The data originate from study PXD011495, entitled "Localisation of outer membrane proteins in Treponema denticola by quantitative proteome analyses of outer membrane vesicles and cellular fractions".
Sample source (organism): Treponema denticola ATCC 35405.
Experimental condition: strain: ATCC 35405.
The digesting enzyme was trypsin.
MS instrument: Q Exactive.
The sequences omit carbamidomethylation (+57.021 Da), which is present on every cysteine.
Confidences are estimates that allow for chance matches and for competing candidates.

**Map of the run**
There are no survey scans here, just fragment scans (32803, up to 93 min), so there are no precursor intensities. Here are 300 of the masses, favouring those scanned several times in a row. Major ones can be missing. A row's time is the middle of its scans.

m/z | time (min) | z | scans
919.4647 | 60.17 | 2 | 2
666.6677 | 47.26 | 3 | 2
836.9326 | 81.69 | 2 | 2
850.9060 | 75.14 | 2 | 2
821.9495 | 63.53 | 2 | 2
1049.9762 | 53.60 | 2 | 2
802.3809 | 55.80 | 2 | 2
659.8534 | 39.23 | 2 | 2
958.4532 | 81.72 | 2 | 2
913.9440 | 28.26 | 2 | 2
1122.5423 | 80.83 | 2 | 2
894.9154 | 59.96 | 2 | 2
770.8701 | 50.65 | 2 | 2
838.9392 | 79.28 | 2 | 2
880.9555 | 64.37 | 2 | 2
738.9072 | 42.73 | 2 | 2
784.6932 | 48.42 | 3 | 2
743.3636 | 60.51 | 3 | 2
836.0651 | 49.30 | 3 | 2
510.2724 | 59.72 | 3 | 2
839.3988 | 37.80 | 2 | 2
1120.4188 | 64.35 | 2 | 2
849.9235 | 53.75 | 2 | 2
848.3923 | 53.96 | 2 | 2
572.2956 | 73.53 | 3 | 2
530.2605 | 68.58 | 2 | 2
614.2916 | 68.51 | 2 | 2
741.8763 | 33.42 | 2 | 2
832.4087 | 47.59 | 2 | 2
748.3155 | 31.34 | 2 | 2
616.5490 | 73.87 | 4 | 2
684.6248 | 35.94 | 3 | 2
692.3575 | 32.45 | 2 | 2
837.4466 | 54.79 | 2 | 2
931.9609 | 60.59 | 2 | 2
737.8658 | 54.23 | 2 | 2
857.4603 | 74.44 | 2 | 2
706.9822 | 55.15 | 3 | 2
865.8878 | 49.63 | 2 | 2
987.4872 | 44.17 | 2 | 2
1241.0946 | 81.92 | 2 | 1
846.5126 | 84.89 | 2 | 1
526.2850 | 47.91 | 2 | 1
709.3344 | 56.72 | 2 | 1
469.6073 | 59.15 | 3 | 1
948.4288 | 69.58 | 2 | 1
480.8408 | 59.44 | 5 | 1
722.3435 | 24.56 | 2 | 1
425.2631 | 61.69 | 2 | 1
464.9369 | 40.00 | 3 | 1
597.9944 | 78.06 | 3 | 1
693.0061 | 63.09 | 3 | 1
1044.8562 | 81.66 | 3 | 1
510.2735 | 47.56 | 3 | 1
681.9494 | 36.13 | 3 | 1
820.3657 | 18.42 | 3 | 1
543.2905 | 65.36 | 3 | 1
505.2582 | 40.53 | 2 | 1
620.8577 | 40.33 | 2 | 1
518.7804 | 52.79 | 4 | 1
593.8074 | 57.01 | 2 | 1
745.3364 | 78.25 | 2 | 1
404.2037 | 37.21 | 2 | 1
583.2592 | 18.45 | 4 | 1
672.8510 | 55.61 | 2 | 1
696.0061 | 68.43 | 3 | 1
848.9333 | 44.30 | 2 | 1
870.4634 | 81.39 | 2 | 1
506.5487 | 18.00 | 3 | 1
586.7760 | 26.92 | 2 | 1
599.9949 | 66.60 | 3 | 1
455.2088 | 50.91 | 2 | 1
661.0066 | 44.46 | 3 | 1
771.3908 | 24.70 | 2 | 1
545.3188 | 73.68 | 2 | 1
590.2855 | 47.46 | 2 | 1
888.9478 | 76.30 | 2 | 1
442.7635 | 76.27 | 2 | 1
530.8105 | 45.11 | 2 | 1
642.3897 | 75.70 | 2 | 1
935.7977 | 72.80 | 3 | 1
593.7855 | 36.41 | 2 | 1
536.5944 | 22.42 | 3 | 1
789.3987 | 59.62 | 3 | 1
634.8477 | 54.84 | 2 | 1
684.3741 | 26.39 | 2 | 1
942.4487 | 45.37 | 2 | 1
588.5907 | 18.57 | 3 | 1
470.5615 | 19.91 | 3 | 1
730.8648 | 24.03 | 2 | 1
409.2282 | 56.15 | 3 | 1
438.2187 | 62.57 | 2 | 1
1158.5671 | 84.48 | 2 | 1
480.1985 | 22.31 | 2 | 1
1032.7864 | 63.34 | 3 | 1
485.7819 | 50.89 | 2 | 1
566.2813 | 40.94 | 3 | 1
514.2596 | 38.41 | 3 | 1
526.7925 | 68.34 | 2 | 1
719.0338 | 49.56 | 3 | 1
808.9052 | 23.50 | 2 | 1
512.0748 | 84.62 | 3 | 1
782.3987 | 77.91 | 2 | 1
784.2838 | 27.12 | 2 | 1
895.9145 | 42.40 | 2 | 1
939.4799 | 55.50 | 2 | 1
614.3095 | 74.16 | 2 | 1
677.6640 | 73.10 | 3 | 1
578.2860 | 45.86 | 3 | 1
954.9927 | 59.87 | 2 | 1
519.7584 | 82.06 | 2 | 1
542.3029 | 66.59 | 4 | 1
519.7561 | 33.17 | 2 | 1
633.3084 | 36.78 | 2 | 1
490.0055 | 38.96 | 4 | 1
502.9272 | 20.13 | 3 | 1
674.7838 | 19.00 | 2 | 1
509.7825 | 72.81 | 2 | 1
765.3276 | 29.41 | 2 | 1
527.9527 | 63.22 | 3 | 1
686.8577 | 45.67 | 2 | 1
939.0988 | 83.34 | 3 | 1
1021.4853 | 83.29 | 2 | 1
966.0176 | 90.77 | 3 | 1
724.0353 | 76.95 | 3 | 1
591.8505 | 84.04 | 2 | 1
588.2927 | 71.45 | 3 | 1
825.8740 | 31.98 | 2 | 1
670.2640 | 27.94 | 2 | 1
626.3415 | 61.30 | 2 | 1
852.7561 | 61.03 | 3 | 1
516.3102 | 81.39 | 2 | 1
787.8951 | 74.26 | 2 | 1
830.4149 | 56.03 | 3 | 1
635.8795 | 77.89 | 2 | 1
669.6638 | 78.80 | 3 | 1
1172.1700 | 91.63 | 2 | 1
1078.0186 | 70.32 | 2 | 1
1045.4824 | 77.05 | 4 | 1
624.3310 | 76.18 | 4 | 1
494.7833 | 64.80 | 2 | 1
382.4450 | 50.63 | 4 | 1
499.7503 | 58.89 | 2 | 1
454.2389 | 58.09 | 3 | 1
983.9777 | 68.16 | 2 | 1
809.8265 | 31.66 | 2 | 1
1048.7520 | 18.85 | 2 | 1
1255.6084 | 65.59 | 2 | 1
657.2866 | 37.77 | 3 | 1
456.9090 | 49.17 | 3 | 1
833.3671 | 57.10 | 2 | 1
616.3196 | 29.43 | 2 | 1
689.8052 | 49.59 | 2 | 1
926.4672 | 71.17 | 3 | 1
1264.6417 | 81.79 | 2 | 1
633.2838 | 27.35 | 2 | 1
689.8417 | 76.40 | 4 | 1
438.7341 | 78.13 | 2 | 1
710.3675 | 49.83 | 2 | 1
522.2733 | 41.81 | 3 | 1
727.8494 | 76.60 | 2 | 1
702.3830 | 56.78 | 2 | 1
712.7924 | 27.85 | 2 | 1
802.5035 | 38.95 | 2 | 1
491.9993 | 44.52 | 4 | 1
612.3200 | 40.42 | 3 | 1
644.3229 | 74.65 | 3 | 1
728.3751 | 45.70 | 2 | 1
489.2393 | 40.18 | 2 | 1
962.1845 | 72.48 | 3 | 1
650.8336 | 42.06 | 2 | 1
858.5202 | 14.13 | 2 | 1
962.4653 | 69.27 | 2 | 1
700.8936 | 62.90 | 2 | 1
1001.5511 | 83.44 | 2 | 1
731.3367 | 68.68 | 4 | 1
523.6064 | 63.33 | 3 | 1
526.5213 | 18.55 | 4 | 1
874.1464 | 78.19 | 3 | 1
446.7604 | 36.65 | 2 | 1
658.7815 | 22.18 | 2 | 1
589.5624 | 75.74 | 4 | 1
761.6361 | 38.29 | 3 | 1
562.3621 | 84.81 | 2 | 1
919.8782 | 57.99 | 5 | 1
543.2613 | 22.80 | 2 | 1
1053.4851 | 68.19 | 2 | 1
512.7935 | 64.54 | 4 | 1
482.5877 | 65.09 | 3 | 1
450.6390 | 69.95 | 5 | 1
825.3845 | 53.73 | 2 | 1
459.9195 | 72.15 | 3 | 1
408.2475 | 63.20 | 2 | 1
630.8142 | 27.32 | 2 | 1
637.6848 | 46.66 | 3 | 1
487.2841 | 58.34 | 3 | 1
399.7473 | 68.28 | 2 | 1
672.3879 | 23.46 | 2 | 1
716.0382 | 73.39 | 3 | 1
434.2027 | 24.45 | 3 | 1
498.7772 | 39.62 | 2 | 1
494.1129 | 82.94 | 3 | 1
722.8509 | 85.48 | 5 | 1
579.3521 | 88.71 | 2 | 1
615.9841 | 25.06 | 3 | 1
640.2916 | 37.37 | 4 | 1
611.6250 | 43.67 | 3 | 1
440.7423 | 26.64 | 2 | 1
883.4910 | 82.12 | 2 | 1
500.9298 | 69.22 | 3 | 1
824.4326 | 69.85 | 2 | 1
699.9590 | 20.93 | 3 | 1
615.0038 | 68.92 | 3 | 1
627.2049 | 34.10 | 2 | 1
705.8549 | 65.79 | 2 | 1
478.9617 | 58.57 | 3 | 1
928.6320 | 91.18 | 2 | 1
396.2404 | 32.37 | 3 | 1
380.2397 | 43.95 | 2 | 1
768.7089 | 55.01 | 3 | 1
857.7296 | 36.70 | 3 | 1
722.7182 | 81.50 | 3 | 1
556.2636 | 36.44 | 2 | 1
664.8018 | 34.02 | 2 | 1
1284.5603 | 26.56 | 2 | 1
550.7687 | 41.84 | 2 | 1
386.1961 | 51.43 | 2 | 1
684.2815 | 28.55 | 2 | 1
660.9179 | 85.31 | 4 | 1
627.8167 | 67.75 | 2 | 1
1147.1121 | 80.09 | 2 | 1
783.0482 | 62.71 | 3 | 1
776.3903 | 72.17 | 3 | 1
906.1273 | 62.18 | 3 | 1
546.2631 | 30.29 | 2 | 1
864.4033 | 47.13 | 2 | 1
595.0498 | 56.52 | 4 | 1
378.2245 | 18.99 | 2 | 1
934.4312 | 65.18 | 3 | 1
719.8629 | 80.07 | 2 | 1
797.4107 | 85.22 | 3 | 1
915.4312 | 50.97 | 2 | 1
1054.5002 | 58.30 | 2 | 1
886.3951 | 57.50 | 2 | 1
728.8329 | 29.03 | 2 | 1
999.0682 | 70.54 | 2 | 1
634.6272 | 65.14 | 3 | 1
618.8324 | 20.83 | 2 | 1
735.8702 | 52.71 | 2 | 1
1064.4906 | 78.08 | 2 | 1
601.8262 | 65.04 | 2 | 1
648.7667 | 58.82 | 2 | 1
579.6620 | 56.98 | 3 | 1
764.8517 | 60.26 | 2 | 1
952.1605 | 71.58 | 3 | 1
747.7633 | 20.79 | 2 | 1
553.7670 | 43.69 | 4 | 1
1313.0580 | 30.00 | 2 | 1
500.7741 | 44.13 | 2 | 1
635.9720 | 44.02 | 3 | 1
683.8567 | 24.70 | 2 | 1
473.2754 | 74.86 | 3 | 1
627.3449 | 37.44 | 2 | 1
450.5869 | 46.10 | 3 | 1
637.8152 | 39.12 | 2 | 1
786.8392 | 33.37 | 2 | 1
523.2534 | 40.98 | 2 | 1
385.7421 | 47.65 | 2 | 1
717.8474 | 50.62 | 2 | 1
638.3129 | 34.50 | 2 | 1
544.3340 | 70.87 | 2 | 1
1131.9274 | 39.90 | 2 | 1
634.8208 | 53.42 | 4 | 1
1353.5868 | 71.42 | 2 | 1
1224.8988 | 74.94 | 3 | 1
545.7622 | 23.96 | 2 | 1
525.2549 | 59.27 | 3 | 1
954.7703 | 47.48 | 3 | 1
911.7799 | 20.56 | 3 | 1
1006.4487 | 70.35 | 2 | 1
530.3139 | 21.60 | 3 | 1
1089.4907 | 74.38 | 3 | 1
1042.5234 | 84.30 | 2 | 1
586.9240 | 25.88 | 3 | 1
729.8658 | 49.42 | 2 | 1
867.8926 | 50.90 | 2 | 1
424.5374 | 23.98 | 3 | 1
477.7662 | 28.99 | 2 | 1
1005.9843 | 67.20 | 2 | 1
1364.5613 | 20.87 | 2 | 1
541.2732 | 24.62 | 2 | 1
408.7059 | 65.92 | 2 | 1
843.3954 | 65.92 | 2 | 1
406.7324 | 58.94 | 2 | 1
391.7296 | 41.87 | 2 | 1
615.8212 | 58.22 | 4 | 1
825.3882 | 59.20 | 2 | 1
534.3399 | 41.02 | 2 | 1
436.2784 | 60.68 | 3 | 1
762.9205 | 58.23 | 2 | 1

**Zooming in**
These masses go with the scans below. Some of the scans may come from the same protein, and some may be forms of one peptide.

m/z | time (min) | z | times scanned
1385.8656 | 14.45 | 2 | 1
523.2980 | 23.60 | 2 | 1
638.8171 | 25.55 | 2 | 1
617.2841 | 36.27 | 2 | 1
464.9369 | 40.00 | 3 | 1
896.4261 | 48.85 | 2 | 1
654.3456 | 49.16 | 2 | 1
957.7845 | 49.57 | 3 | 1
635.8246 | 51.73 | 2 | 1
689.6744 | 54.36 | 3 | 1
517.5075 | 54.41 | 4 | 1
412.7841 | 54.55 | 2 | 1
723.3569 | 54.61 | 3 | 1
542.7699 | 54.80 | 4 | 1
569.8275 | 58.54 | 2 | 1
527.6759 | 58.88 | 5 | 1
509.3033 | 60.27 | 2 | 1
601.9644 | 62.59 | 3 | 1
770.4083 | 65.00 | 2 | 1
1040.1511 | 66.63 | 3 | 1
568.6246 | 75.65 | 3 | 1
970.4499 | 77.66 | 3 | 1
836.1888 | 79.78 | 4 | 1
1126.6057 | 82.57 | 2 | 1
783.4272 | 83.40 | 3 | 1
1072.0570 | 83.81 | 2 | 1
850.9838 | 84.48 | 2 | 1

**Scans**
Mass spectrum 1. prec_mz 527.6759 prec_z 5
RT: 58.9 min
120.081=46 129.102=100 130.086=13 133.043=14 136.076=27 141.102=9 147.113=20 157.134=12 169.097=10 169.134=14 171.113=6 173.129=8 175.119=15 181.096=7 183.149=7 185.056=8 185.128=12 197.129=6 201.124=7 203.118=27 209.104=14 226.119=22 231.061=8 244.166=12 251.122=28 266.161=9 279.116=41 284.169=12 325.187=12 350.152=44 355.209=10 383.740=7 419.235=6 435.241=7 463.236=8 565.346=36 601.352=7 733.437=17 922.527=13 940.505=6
Fragment ions: y(1)-H2O 129.102 | imm F 120.081 | b(3) 350.152 | b(2) 279.116 | y(5) 565.346 | a(2) 251.122 | y(1) 147.113 | y(7) 733.437 | imm C(cam) 133.043 | y(1)-NH3 130.086 | y(2) 284.169 | y(3) 355.209 | y(2)-H2O 266.161 | b(4) 463.236 | a(4) 435.241
Sequences that fit:
1. FMALVDDSCPVHATIKNPAPIAHK via the M+2 peak [0.90]

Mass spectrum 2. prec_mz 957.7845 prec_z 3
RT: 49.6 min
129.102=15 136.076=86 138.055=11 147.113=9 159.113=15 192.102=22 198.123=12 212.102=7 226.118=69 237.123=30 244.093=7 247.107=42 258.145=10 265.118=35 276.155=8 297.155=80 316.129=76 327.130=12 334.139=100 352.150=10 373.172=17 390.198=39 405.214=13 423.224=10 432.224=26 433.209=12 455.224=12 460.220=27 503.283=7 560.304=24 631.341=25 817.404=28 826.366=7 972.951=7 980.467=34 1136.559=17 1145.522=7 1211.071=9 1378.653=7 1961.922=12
Fragment ions: b(3)-H2O 334.139 | imm Y 136.076 | internal PQA 297.155 | internal PQ 226.118 | b(2)-H2O 247.107 | y(3) 390.198 | b(2) 265.118 | y(9) 980.467 | a(2) 237.123 | y(8) 817.404 | internal PQAY 460.220 | y(6) 631.341 | y(5) 560.304 | y(3)-NH3 373.172 | y(11) 1136.559 | y(1)-H2O 129.102 | y(18) 1961.922 | b(4)-H2O 433.209 | internal PQ-CO 198.123 | internal PND 327.130 | internal PNDK 455.224 | b(3) 352.150 | y(2)-H2O 258.145 | y(1) 147.113 | y(22)^2+ 1211.071 | y(2) 276.155 | y(13) 1378.653 | internal EN 244.093 | y(18)-NH3^2+ 972.951 | internal PN 212.102 | y(4) 503.283
Sequences that fit:
1. YTSVPQAYPNDKENQGVYGEAGINEK [0.99]

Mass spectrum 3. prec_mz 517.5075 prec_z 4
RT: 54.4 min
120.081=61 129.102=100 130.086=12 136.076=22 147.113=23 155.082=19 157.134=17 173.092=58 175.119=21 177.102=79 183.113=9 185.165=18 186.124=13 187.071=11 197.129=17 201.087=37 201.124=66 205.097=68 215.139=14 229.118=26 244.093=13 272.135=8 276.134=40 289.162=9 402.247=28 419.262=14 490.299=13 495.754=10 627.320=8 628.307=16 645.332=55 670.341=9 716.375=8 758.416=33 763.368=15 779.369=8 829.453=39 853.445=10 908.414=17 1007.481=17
Fragment ions: y(1)-H2O 129.102 | imm F 120.081 | a(2) 173.092 | b(2) 201.087 | y(1) 147.113 | y(8) 908.414 | y(9) 1007.481 | y(14)^2+ 763.368 | y(4) 419.262 | y(5) 490.299 | internal GEG 244.093 | y(1)-NH3 130.086 | y(12)^2+ 670.341 | y(7) 779.369
Sequences that fit:
1. AEIDLGEGFKVECEASGKK [0.99]

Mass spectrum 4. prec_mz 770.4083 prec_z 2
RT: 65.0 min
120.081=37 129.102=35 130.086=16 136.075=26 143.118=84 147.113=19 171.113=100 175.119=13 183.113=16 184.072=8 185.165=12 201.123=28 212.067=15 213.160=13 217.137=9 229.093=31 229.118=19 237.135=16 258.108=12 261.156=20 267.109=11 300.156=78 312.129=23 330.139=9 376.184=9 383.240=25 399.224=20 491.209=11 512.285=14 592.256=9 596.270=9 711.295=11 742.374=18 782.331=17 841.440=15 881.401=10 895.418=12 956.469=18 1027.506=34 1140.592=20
Fragment ions: no ion series assigned
Sequences that fit: unknown

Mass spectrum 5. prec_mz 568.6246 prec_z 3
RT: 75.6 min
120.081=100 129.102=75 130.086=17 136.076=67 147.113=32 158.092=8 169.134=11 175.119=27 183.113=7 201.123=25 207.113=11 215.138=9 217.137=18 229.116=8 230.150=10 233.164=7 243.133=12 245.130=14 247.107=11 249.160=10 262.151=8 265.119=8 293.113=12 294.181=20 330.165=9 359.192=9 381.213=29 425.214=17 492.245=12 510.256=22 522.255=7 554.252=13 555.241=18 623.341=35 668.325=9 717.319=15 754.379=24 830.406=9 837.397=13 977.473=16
Fragment ions: imm F 120.081 | y(1)-H2O 129.102 | imm Y 136.076 | y(5) 623.341 | y(1) 147.113 | y(3) 381.213 | internal LS 201.123 | y(6) 754.379 | y(4) 510.256 | y(2) 294.181 | internal LM-CO 217.137 | y(1)-NH3 130.086 | internal LM 245.130 | b(7) 837.397 | y(4)-H2O 492.245 | internal LE 243.133 | internal EY 293.113 | b(2) 230.150 | internal LE-CO 215.138 | internal LES 330.165 | b(3) 359.192 | internal DL 229.116 | internal EY-CO 265.119 | b(4) 522.255 | internal LS-H2O 183.113
Sequences that fit:
1. TKEYLSDLMLESFK [0.99]

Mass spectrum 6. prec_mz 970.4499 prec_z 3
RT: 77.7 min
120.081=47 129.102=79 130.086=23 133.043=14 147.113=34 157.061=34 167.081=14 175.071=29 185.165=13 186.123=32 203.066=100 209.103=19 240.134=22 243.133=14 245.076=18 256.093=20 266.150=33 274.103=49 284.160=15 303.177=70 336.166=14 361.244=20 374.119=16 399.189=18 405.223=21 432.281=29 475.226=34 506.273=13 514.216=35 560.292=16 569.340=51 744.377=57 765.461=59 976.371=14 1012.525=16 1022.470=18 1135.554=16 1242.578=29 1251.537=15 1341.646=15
Fragment ions: b(2) 203.066 | y(1)-H2O 129.102 | y(7) 765.461 | y(5) 569.340 | b(3) 274.103 | imm F 120.081 | y(1) 147.113 | y(4) 432.281 | y(11) 1242.578 | a(2) 175.071 | y(1)-NH3 130.086 | internal PVHA 405.223 | y(3) 361.244 | b(3)-H2O 256.093 | internal HA 209.103 | internal DE 245.076 | y(9) 1012.525 | internal DEE 374.119 | b(11) 1251.537 | y(12) 1341.646 | imm C(cam) 133.043 | internal EL 243.133 | b(9) 976.371 | internal PVHAT 506.273
Sequences that fit:
1. SDASDEELEKFMALVDDSCPVHATIK via the M+2 peak [0.90]

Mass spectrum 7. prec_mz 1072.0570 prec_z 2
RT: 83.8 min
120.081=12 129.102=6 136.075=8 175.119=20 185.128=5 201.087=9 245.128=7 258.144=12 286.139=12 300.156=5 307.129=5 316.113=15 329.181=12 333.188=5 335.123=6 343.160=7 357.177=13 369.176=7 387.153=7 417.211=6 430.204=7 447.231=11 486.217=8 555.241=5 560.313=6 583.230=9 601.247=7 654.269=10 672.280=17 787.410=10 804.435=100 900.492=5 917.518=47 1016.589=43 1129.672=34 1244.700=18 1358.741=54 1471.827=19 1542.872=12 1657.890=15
Fragment ions: y(7) 804.435 | y(12) 1358.741 | y(8) 917.518 | y(9) 1016.589 | y(10) 1129.672 | y(1) 175.119 | y(13) 1471.827 | y(11) 1244.700 | b(7) 672.280 | y(15) 1657.890 | internal AED 316.113 | b(4) 357.177 | b(3) 286.139 | imm F 120.081 | a(3) 258.144 | y(14) 1542.872 | a(4) 329.181 | y(4) 447.231 | y(7)-NH3 787.410 | b(7)-H2O 654.269 | internal AE 201.087 | b(6)-H2O 583.230 | b(5) 486.217 | b(6) 601.247 | y(4)-NH3 430.204 | internal AEDA 387.153 | internal PF 245.128 | internal IND 343.160 | y(5) 560.313 | y(8)-NH3 900.492 | internal DAI 300.156 | y(3) 333.188 | internal IA 185.128
Sequences that fit:
1. N(deam)GIAEDAINDIVLPFINSAR [0.98]

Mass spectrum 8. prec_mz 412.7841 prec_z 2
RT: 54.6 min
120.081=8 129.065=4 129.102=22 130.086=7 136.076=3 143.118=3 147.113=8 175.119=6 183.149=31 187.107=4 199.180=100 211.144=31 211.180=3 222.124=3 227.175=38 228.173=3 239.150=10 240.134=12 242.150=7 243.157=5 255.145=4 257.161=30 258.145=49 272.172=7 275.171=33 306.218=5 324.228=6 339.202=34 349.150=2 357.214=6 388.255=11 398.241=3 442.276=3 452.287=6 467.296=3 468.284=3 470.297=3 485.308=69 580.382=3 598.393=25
Fragment ions: a(2) 199.180 | y(4) 485.308 | y(2)-NH3 258.145 | b(2) 227.175 | internal PIQ 339.202 | y(2) 275.171 | internal IP-CO 183.149 | internal IP 211.144 | y(2)-H2O 257.161 | y(5) 598.393 | y(1)-H2O 129.102 | y(3) 388.255 | y(1) 147.113 | y(1)-NH3 130.086 | internal IQ 242.150 | internal IPIQ 452.287 | internal IIP 324.228 | y(4)^2+ 243.157 | y(4)-NH3 468.284 | y(4)-H2O 467.296
Sequences that fit:
1. IIIPIQK [0.99]

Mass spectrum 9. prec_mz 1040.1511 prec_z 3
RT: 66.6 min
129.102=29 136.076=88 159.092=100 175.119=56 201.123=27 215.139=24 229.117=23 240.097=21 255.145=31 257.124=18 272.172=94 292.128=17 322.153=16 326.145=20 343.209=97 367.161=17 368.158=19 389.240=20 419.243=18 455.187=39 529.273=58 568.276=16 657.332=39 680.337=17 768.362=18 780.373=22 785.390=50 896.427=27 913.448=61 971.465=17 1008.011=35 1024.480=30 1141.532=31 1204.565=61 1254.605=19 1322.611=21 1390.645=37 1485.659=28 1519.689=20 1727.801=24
Fragment ions: no ion series assigned
Sequences that fit: unassigned

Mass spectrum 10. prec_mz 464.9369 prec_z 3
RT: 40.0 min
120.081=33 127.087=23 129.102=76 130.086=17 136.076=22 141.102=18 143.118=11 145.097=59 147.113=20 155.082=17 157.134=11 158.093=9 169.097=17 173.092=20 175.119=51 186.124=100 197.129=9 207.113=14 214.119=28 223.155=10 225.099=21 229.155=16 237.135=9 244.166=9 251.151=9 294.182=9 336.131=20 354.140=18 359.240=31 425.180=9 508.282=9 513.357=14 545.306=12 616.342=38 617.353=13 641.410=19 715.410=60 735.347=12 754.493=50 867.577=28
Fragment ions: y(1)-H2O 129.102 | a(2) 145.097 | y(6) 754.493 | y(7) 867.577 | y(1) 147.113 | internal ESH-H2O 336.131 | b(2) 173.092 | y(5) 641.410 | internal ESH 354.140 | y(1)-NH3 130.086 | b(2)-H2O 155.082 | y(4) 513.357 | internal AESH 425.180 | y(2) 244.166
Sequences that fit:
1. TAESHILQLRPK [0.99]

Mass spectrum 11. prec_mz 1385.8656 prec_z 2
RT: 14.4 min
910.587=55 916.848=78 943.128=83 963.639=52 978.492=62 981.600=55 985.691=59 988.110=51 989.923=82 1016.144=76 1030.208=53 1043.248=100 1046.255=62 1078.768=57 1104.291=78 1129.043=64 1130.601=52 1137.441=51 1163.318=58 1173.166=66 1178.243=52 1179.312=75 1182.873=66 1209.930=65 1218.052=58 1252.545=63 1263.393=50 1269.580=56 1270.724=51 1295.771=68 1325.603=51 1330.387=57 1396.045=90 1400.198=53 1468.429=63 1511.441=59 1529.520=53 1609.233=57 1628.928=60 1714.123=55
Fragment ions: no ion series assigned
Sequences that fit: unidentified

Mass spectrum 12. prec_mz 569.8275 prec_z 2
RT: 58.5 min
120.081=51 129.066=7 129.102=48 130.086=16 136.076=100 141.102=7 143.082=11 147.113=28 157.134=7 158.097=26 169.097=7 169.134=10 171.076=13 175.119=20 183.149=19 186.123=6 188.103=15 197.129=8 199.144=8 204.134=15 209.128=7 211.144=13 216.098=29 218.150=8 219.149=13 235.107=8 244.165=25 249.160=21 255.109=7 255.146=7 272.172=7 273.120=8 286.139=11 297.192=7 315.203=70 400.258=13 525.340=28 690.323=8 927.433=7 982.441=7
Fragment ions: y(3) 315.203 | y(1)-H2O 129.102 | b(2) 216.098 | y(1) 147.113 | y(5) 525.340 | y(1)-NH3 130.086 | a(2) 188.103 | internal GVE 286.139 | y(2) 218.150 | b(3) 273.120 | y(3)-H2O 297.192 | b(3)-H2O 255.109
Sequences that fit:
1. NTGVEIPLPAK [0.99]

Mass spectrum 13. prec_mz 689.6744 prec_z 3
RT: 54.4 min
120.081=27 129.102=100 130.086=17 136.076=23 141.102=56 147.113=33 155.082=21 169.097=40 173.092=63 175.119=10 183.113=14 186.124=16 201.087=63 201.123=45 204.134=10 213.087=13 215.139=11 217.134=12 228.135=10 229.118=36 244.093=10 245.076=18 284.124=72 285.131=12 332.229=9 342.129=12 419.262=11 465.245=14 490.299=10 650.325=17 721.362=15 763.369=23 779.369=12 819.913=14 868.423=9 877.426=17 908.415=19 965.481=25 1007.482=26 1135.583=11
Same neutral mass as scan 3, at another charge and at about the same time. Shared peaks include scan 3's b(2), y(1), y(4), y(5), y(7), y(8), y(9) and y(14)^2+.
Fragment ions: y(1)-H2O 129.102 | b(2) 201.087 | a(2) 173.092 | y(1) 147.113 | imm F 120.081 | y(9) 1007.482 | y(14)^2+ 763.369 | y(8) 908.415 | y(1)-NH3 130.086 | y(16)^2+ 877.426 | y(15)^2+ 819.913 | y(7) 779.369 | y(4) 419.262 | y(10) 1135.583 | internal GEG 244.093 | y(5) 490.299 | y(16)-H2O^2+ 868.423 | y(3) 332.229
Sequences that fit:
1. AEIDLGEGFKVECEASGKK [0.99]

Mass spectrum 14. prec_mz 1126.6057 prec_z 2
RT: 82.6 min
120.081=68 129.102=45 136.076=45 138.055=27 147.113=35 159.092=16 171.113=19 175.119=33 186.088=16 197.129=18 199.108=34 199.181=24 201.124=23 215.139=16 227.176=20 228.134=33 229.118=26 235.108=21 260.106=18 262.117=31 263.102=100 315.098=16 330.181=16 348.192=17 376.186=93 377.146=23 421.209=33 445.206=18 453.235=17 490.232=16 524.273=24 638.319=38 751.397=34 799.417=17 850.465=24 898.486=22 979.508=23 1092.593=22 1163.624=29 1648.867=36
Fragment ions: no ion series assigned
Sequences that fit: unknown

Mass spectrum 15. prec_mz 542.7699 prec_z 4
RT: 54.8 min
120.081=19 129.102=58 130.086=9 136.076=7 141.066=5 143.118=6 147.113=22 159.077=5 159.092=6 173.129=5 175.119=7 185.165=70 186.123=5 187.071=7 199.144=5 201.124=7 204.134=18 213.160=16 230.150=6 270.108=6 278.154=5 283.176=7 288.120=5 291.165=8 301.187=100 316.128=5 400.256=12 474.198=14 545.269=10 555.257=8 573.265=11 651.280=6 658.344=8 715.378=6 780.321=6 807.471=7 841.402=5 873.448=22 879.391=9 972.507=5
Fragment ions: b(3) 301.187 | y(1)-H2O 129.102 | y(1) 147.113 | imm F 120.081 | y(2) 204.134 | y(8) 879.391 | y(1)-NH3 130.086 | b(6) 658.344 | y(3) 291.165 | b(3)-H2O 283.176 | internal EAS-H2O 270.108 | y(7) 780.321 | b(2) 230.150 | y(6) 651.280 | y(2)-H2O 186.123 | internal EAS 288.120
Sequences that fit:
1. TKAEIDLGEGFKVECEASGK [0.90]

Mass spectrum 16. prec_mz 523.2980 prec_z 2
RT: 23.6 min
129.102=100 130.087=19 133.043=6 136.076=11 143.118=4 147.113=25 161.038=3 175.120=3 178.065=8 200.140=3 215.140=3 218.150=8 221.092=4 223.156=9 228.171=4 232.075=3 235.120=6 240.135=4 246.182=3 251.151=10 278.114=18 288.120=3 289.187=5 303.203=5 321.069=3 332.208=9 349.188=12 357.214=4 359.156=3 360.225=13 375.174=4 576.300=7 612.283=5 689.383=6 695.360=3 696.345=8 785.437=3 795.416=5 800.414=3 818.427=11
Fragment ions: y(1)-H2O 129.102 | y(1) 147.113 | y(1)-NH3 130.087 | y(4) 360.225 | y(8) 818.427 | y(2) 218.150 | y(6) 576.300 | y(7) 689.383 | y(3) 289.187 | b(2) 228.171 | b(3) 357.214 | internal TDAA 359.156 | y(2)-H2O 200.140 | internal TDA 288.120 | y(8)-H2O 800.414
Sequences that fit:
1. VKEITDAAAK [0.99]

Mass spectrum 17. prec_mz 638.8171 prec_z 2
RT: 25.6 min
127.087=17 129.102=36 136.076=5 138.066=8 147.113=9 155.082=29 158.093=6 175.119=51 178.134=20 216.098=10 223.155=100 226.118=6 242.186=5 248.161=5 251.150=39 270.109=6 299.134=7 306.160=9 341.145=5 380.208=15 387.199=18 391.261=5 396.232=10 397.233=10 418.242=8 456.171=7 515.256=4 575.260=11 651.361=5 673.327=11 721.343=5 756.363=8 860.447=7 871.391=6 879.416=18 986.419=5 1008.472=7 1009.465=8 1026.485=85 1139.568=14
Fragment ions: a(2) 223.155 | y(9) 1026.485 | y(1) 175.119 | b(2) 251.150 | y(8) 879.416 | b(3)-H2O 380.208 | y(10) 1139.568 | y(9)-NH3 1009.465 | y(3) 418.242 | y(9)-H2O 1008.472 | y(1)-NH3 158.093 | y(6) 721.343
Sequences that fit:
1. HIFGTSSEKDR [0.99]

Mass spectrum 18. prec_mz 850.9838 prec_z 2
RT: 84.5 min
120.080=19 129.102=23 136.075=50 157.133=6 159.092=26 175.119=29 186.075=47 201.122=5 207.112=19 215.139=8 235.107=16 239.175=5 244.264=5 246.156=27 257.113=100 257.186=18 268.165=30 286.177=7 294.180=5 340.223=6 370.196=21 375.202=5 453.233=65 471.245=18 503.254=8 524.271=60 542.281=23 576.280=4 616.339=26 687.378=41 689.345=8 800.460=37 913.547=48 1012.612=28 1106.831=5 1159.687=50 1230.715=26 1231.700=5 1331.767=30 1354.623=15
Fragment ions: no ion series assigned
Sequences that fit: unknown

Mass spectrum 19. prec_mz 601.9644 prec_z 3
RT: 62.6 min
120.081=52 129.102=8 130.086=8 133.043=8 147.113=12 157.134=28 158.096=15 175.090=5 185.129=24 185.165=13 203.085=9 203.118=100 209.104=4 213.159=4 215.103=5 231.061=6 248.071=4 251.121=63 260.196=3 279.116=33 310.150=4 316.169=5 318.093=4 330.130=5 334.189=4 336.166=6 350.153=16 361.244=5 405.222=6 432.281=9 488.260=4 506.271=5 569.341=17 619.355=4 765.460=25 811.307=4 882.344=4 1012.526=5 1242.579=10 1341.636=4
Fragment ions: a(2) 251.121 | imm F 120.081 | b(2) 279.116 | internal AL-CO 157.134 | y(7) 765.460 | internal AL 185.129 | y(5) 569.341 | b(3) 350.153 | internal LV-CO 185.165 | y(1) 147.113 | y(11) 1242.579 | internal MA 203.085 | y(4) 432.281 | y(1)-NH3 130.086 | imm C(cam) 133.043 | y(1)-H2O 129.102 | internal PVHA 405.222 | internal DD 231.061 | y(9) 1012.526 | internal VD 215.103 | y(3) 361.244 | internal PVHAT 506.271 | internal MAL 316.169 | internal MA-CO 175.090 | internal VDD 330.130 | internal LV 213.159 | internal HA 209.104 | internal SC 248.071 | internal PVH 334.189 | y(12) 1341.636 | internal DDS 318.093 | internal HAT 310.150 | internal PVHATI 619.355 | y(2) 260.196
Sequences that fit:
1. FMALVDDSCPVHATIK [0.99]

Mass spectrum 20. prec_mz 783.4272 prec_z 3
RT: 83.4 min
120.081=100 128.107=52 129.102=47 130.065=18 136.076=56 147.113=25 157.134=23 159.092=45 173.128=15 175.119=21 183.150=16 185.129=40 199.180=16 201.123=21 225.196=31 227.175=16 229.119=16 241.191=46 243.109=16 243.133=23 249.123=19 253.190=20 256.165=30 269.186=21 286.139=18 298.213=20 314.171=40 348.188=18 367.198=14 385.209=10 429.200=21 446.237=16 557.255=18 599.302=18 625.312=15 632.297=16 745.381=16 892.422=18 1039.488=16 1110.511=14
Fragment ions: no ion series assigned
Sequences that fit: no confident match

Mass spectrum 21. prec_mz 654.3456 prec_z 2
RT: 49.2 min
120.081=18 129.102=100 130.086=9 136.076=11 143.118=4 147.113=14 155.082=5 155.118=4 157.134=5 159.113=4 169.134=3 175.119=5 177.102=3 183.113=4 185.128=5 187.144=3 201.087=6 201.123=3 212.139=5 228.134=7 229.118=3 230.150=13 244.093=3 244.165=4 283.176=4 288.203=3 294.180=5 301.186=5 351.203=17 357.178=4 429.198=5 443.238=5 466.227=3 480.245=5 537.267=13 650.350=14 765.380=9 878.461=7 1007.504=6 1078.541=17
Compared with scan 15, the neutral mass is about 860.37 Da lighter. The peaks in common include scan 15's b(2), b(3) and y(1).
Fragment ions: y(1)-H2O 129.102 | imm F 120.081 | y(3) 351.203 | y(10) 1078.541 | y(1) 147.113 | y(6) 650.350 | b(2) 230.150 | y(5) 537.267 | y(1)-NH3 130.086 | y(7) 765.380 | y(8) 878.461 | y(9) 1007.504 | internal AE 201.087 | b(3) 301.186 | b(2)-H2O 212.139 | y(2) 294.180 | internal AEID 429.198 | y(4) 480.245 | b(3)-H2O 283.176 | internal LGEG 357.178 | internal GEG 244.093 | internal ID-CO 201.123 | internal ID 229.118
Sequences that fit:
1. TKAEIDLGEGFK [0.99]

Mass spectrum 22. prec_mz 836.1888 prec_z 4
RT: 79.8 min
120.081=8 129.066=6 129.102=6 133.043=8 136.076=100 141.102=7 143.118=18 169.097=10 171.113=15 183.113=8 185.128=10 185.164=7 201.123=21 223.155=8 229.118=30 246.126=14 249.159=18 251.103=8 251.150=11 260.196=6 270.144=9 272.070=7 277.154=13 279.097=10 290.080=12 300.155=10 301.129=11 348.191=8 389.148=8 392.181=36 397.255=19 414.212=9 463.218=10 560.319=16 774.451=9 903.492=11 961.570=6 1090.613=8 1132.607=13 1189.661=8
Fragment ions: imm Y 136.076 | b(3) 392.181 | b(2) 229.118 | a(2) 201.123 | y(3) 397.255 | internal YL-CO 249.159 | internal AV-CO 143.118 | y(4) 560.319 | internal AV 171.113 | internal YL 277.154 | y(20)^2+ 1132.607 | internal EC 290.080 | internal HI 251.150 | y(7) 903.492 | internal YH 301.129 | internal DY 279.097 | internal LA 185.128 | internal AVE 300.155 | internal DYLA 463.218 | y(6) 774.451 | internal IYH 414.212 | internal DY-CO 251.103 | imm C(cam) 133.043 | imm F 120.081 | internal HI-CO 223.155 | internal YLA 348.191 | internal VEC 389.148 | internal EC-H2O 272.070 | y(2) 260.196 | y(1)-H2O 129.102
Sequences that fit:
1. LDYLAVECIGFFRPGTLGLSDIETIYHIK via the M+1 peak [0.90]

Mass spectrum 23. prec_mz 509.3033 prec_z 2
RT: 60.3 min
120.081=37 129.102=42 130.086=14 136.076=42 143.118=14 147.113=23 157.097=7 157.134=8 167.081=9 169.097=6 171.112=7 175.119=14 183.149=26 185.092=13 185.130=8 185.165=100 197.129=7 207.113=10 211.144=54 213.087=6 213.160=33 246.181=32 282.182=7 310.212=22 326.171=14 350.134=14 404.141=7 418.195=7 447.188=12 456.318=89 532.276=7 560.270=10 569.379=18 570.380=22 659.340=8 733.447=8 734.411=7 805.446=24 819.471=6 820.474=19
Fragment ions: a(2) 185.165 | y(4) 456.318 | internal PL 211.144 | y(1)-H2O 129.102 | imm Y 136.076 | b(2) 213.160 | y(2) 246.181 | internal PL-CO 183.149 | y(7) 805.446 | y(1) 147.113 | internal PLV 310.212 | internal DPL 326.171 | y(1)-NH3 130.086 | internal AYD 350.134 | internal DP-CO 185.092 | internal AYDP 447.188 | internal LA 185.130 | internal LA-CO 157.134 | b(6) 659.340 | y(6) 734.411 | internal DP 213.087
Sequences that fit:
1. VLAYDPLVK [0.99]

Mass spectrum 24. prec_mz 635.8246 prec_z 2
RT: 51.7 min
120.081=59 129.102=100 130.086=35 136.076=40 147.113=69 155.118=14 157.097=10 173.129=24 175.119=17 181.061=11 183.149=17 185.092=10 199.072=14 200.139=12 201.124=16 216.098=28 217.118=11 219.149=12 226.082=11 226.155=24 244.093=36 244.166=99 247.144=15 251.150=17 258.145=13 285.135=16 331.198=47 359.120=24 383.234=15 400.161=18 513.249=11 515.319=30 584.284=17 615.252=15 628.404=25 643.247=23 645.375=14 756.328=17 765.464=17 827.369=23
Fragment ions: y(1)-H2O 129.102 | y(2) 244.166 | y(1) 147.113 | imm F 120.081 | y(3) 331.198 | b(2) 244.093 | y(1)-NH3 130.086 | y(5) 515.319 | a(2) 216.098 | y(6) 628.404 | b(3) 359.120 | y(2)-H2O 226.155 | internal IS-CO 173.129 | b(7) 827.369 | b(5) 643.247 | internal DFH 400.161 | b(6) 756.328 | internal HL 251.150 | y(7) 765.464 | internal IS 201.124 | internal FH 285.135 | y(7)^2+ 383.234 | a(5) 615.252 | b(2)-H2O 226.082 | internal DFHL 513.249 | internal SP 185.092 | internal SP-CO 157.097
Sequences that fit:
1. NEDFHLAISPK [0.99]

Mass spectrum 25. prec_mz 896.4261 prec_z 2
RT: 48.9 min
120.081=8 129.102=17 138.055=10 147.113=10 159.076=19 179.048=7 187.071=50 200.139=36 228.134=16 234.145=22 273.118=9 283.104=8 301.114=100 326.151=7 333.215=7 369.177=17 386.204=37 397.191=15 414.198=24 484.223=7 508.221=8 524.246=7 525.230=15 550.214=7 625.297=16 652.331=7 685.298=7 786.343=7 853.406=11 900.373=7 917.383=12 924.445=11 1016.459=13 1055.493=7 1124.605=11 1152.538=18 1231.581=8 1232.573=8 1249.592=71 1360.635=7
Fragment ions: no ion series assigned
Sequences that fit: unassigned

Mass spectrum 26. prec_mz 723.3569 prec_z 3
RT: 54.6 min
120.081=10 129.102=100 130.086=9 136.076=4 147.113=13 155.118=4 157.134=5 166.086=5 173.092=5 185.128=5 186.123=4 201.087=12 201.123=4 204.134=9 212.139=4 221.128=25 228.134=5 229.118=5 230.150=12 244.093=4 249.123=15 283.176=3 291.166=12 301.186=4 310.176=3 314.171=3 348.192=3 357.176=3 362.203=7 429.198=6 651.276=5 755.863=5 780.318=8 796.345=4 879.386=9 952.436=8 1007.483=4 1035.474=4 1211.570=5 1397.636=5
The same neutral mass as scan 15, at another charge and at about the same time. Shared peaks include that scan's b(2), b(3), y(1), y(2), y(3), y(6), y(7) and y(8).
Fragment ions: y(1)-H2O 129.102 | y(1) 147.113 | y(3) 291.166 | b(2) 230.150 | imm F 120.081 | y(2) 204.134 | y(1)-NH3 130.086 | y(8) 879.386 | y(7) 780.318 | y(4) 362.203 | internal AEID 429.198 | y(6) 651.276 | y(13) 1397.636 | y(11) 1211.570 | y(4)-NH3^2+ 173.092 | y(14)^2+ 755.863 | y(9) 1007.483 | b(2)-H2O 212.139 | b(3) 301.186 | y(2)-H2O 186.123 | internal GEG 244.093 | b(3)-H2O 283.176 | internal LGEG 357.176 | internal AEI 314.171
Sequences that fit:
1. TKAEIDLGEGFKVECEASGK [0.99]

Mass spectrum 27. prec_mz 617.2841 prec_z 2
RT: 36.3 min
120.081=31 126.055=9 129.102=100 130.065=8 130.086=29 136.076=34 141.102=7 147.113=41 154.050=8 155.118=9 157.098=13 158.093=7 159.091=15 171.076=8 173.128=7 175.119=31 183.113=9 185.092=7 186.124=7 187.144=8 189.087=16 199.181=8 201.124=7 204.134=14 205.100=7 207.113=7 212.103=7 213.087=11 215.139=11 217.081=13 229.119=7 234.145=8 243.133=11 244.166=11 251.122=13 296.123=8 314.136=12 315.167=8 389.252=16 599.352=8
Fragment ions: y(1)-H2O 129.102 | y(1) 147.113 | imm Y 136.076 | y(1)-NH3 130.086 | imm W 159.091 | y(2) 234.145
Sequences that fit:
1. KPDYYM(ox)WSK [0.50]

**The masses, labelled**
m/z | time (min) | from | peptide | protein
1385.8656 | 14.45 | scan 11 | unknown | -
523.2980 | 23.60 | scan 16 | VKEITDAAAK | Dipeptidase (Q73K33)
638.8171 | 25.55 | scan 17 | HIFGTSSEKDR | Dipeptidase (Q73K33)
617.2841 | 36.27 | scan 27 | KPDYYM(ox)WSK (only a guess) | Dipeptidase (Q73K33), if the peptide is right
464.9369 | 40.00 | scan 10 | TAESHILQLRPK | Dipeptidase (Q73K33)
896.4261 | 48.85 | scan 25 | unknown | -
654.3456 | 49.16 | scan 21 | TKAEIDLGEGFK | OsmC family protein (Q73LY5)
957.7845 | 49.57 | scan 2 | YTSVPQAYPNDKENQGVYGEAGINEK | Dipeptidase (Q73K33)
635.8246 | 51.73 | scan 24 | NEDFHLAISPK | Dipeptidase (Q73K33)
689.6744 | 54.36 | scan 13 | AEIDLGEGFKVECEASGKK | OsmC family protein (Q73LY5)
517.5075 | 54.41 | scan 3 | AEIDLGEGFKVECEASGKK | OsmC family protein (Q73LY5)
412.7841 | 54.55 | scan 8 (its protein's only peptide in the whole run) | IIIPIQK | ABC transporter, permease protein (Q73RA8) (rests on one peptide)
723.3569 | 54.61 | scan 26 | TKAEIDLGEGFKVECEASGK | OsmC family protein (Q73LY5)
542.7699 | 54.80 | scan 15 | TKAEIDLGEGFKVECEASGK | OsmC family protein (Q73LY5)
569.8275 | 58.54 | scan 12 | NTGVEIPLPAK | Dipeptidase (Q73K33)
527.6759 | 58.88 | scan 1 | FMALVDDSCPVHATIKNPAPIAHK via the M+2 peak | OsmC family protein (Q73LY5)
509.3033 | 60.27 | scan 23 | VLAYDPLVK | Dipeptidase (Q73K33)
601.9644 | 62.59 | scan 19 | FMALVDDSCPVHATIK | OsmC family protein (Q73LY5)
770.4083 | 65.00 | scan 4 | unknown | -
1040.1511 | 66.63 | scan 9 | unknown | -
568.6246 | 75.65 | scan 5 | TKEYLSDLMLESFK | Dipeptidase (Q73K33)
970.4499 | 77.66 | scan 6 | SDASDEELEKFMALVDDSCPVHATIK via the M+2 peak | OsmC family protein (Q73LY5)
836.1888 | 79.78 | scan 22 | LDYLAVECIGFFRPGTLGLSDIETIYHIK via the M+1 peak | OsmC family protein (Q73LY5)
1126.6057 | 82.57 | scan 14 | unknown | -
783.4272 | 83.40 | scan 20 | unknown | -
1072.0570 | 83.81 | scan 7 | N(deam)GIAEDAINDIVLPFINSAR | Dipeptidase (Q73K33)
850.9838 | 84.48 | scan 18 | unknown | -

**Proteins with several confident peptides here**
- Scans 1, 3, 6, 13, 15, 19, 21, 22 and 26: 7 peptides of OsmC family protein (TDE_1727, Q73LY5). These scans cover residues 7-27 and 72-134 of its 138 residues.
- Scans 2, 5, 7, 10, 12, 16, 17, 23 and 24: 9 peptides of Dipeptidase (TDE_2584, Q73K33). These scans cover residues 33-43, 62-72, 76-101, 117-145, 241-251, 329-340, 424-433 and 458-471 of its 483 residues. Scan 27 may belong here too.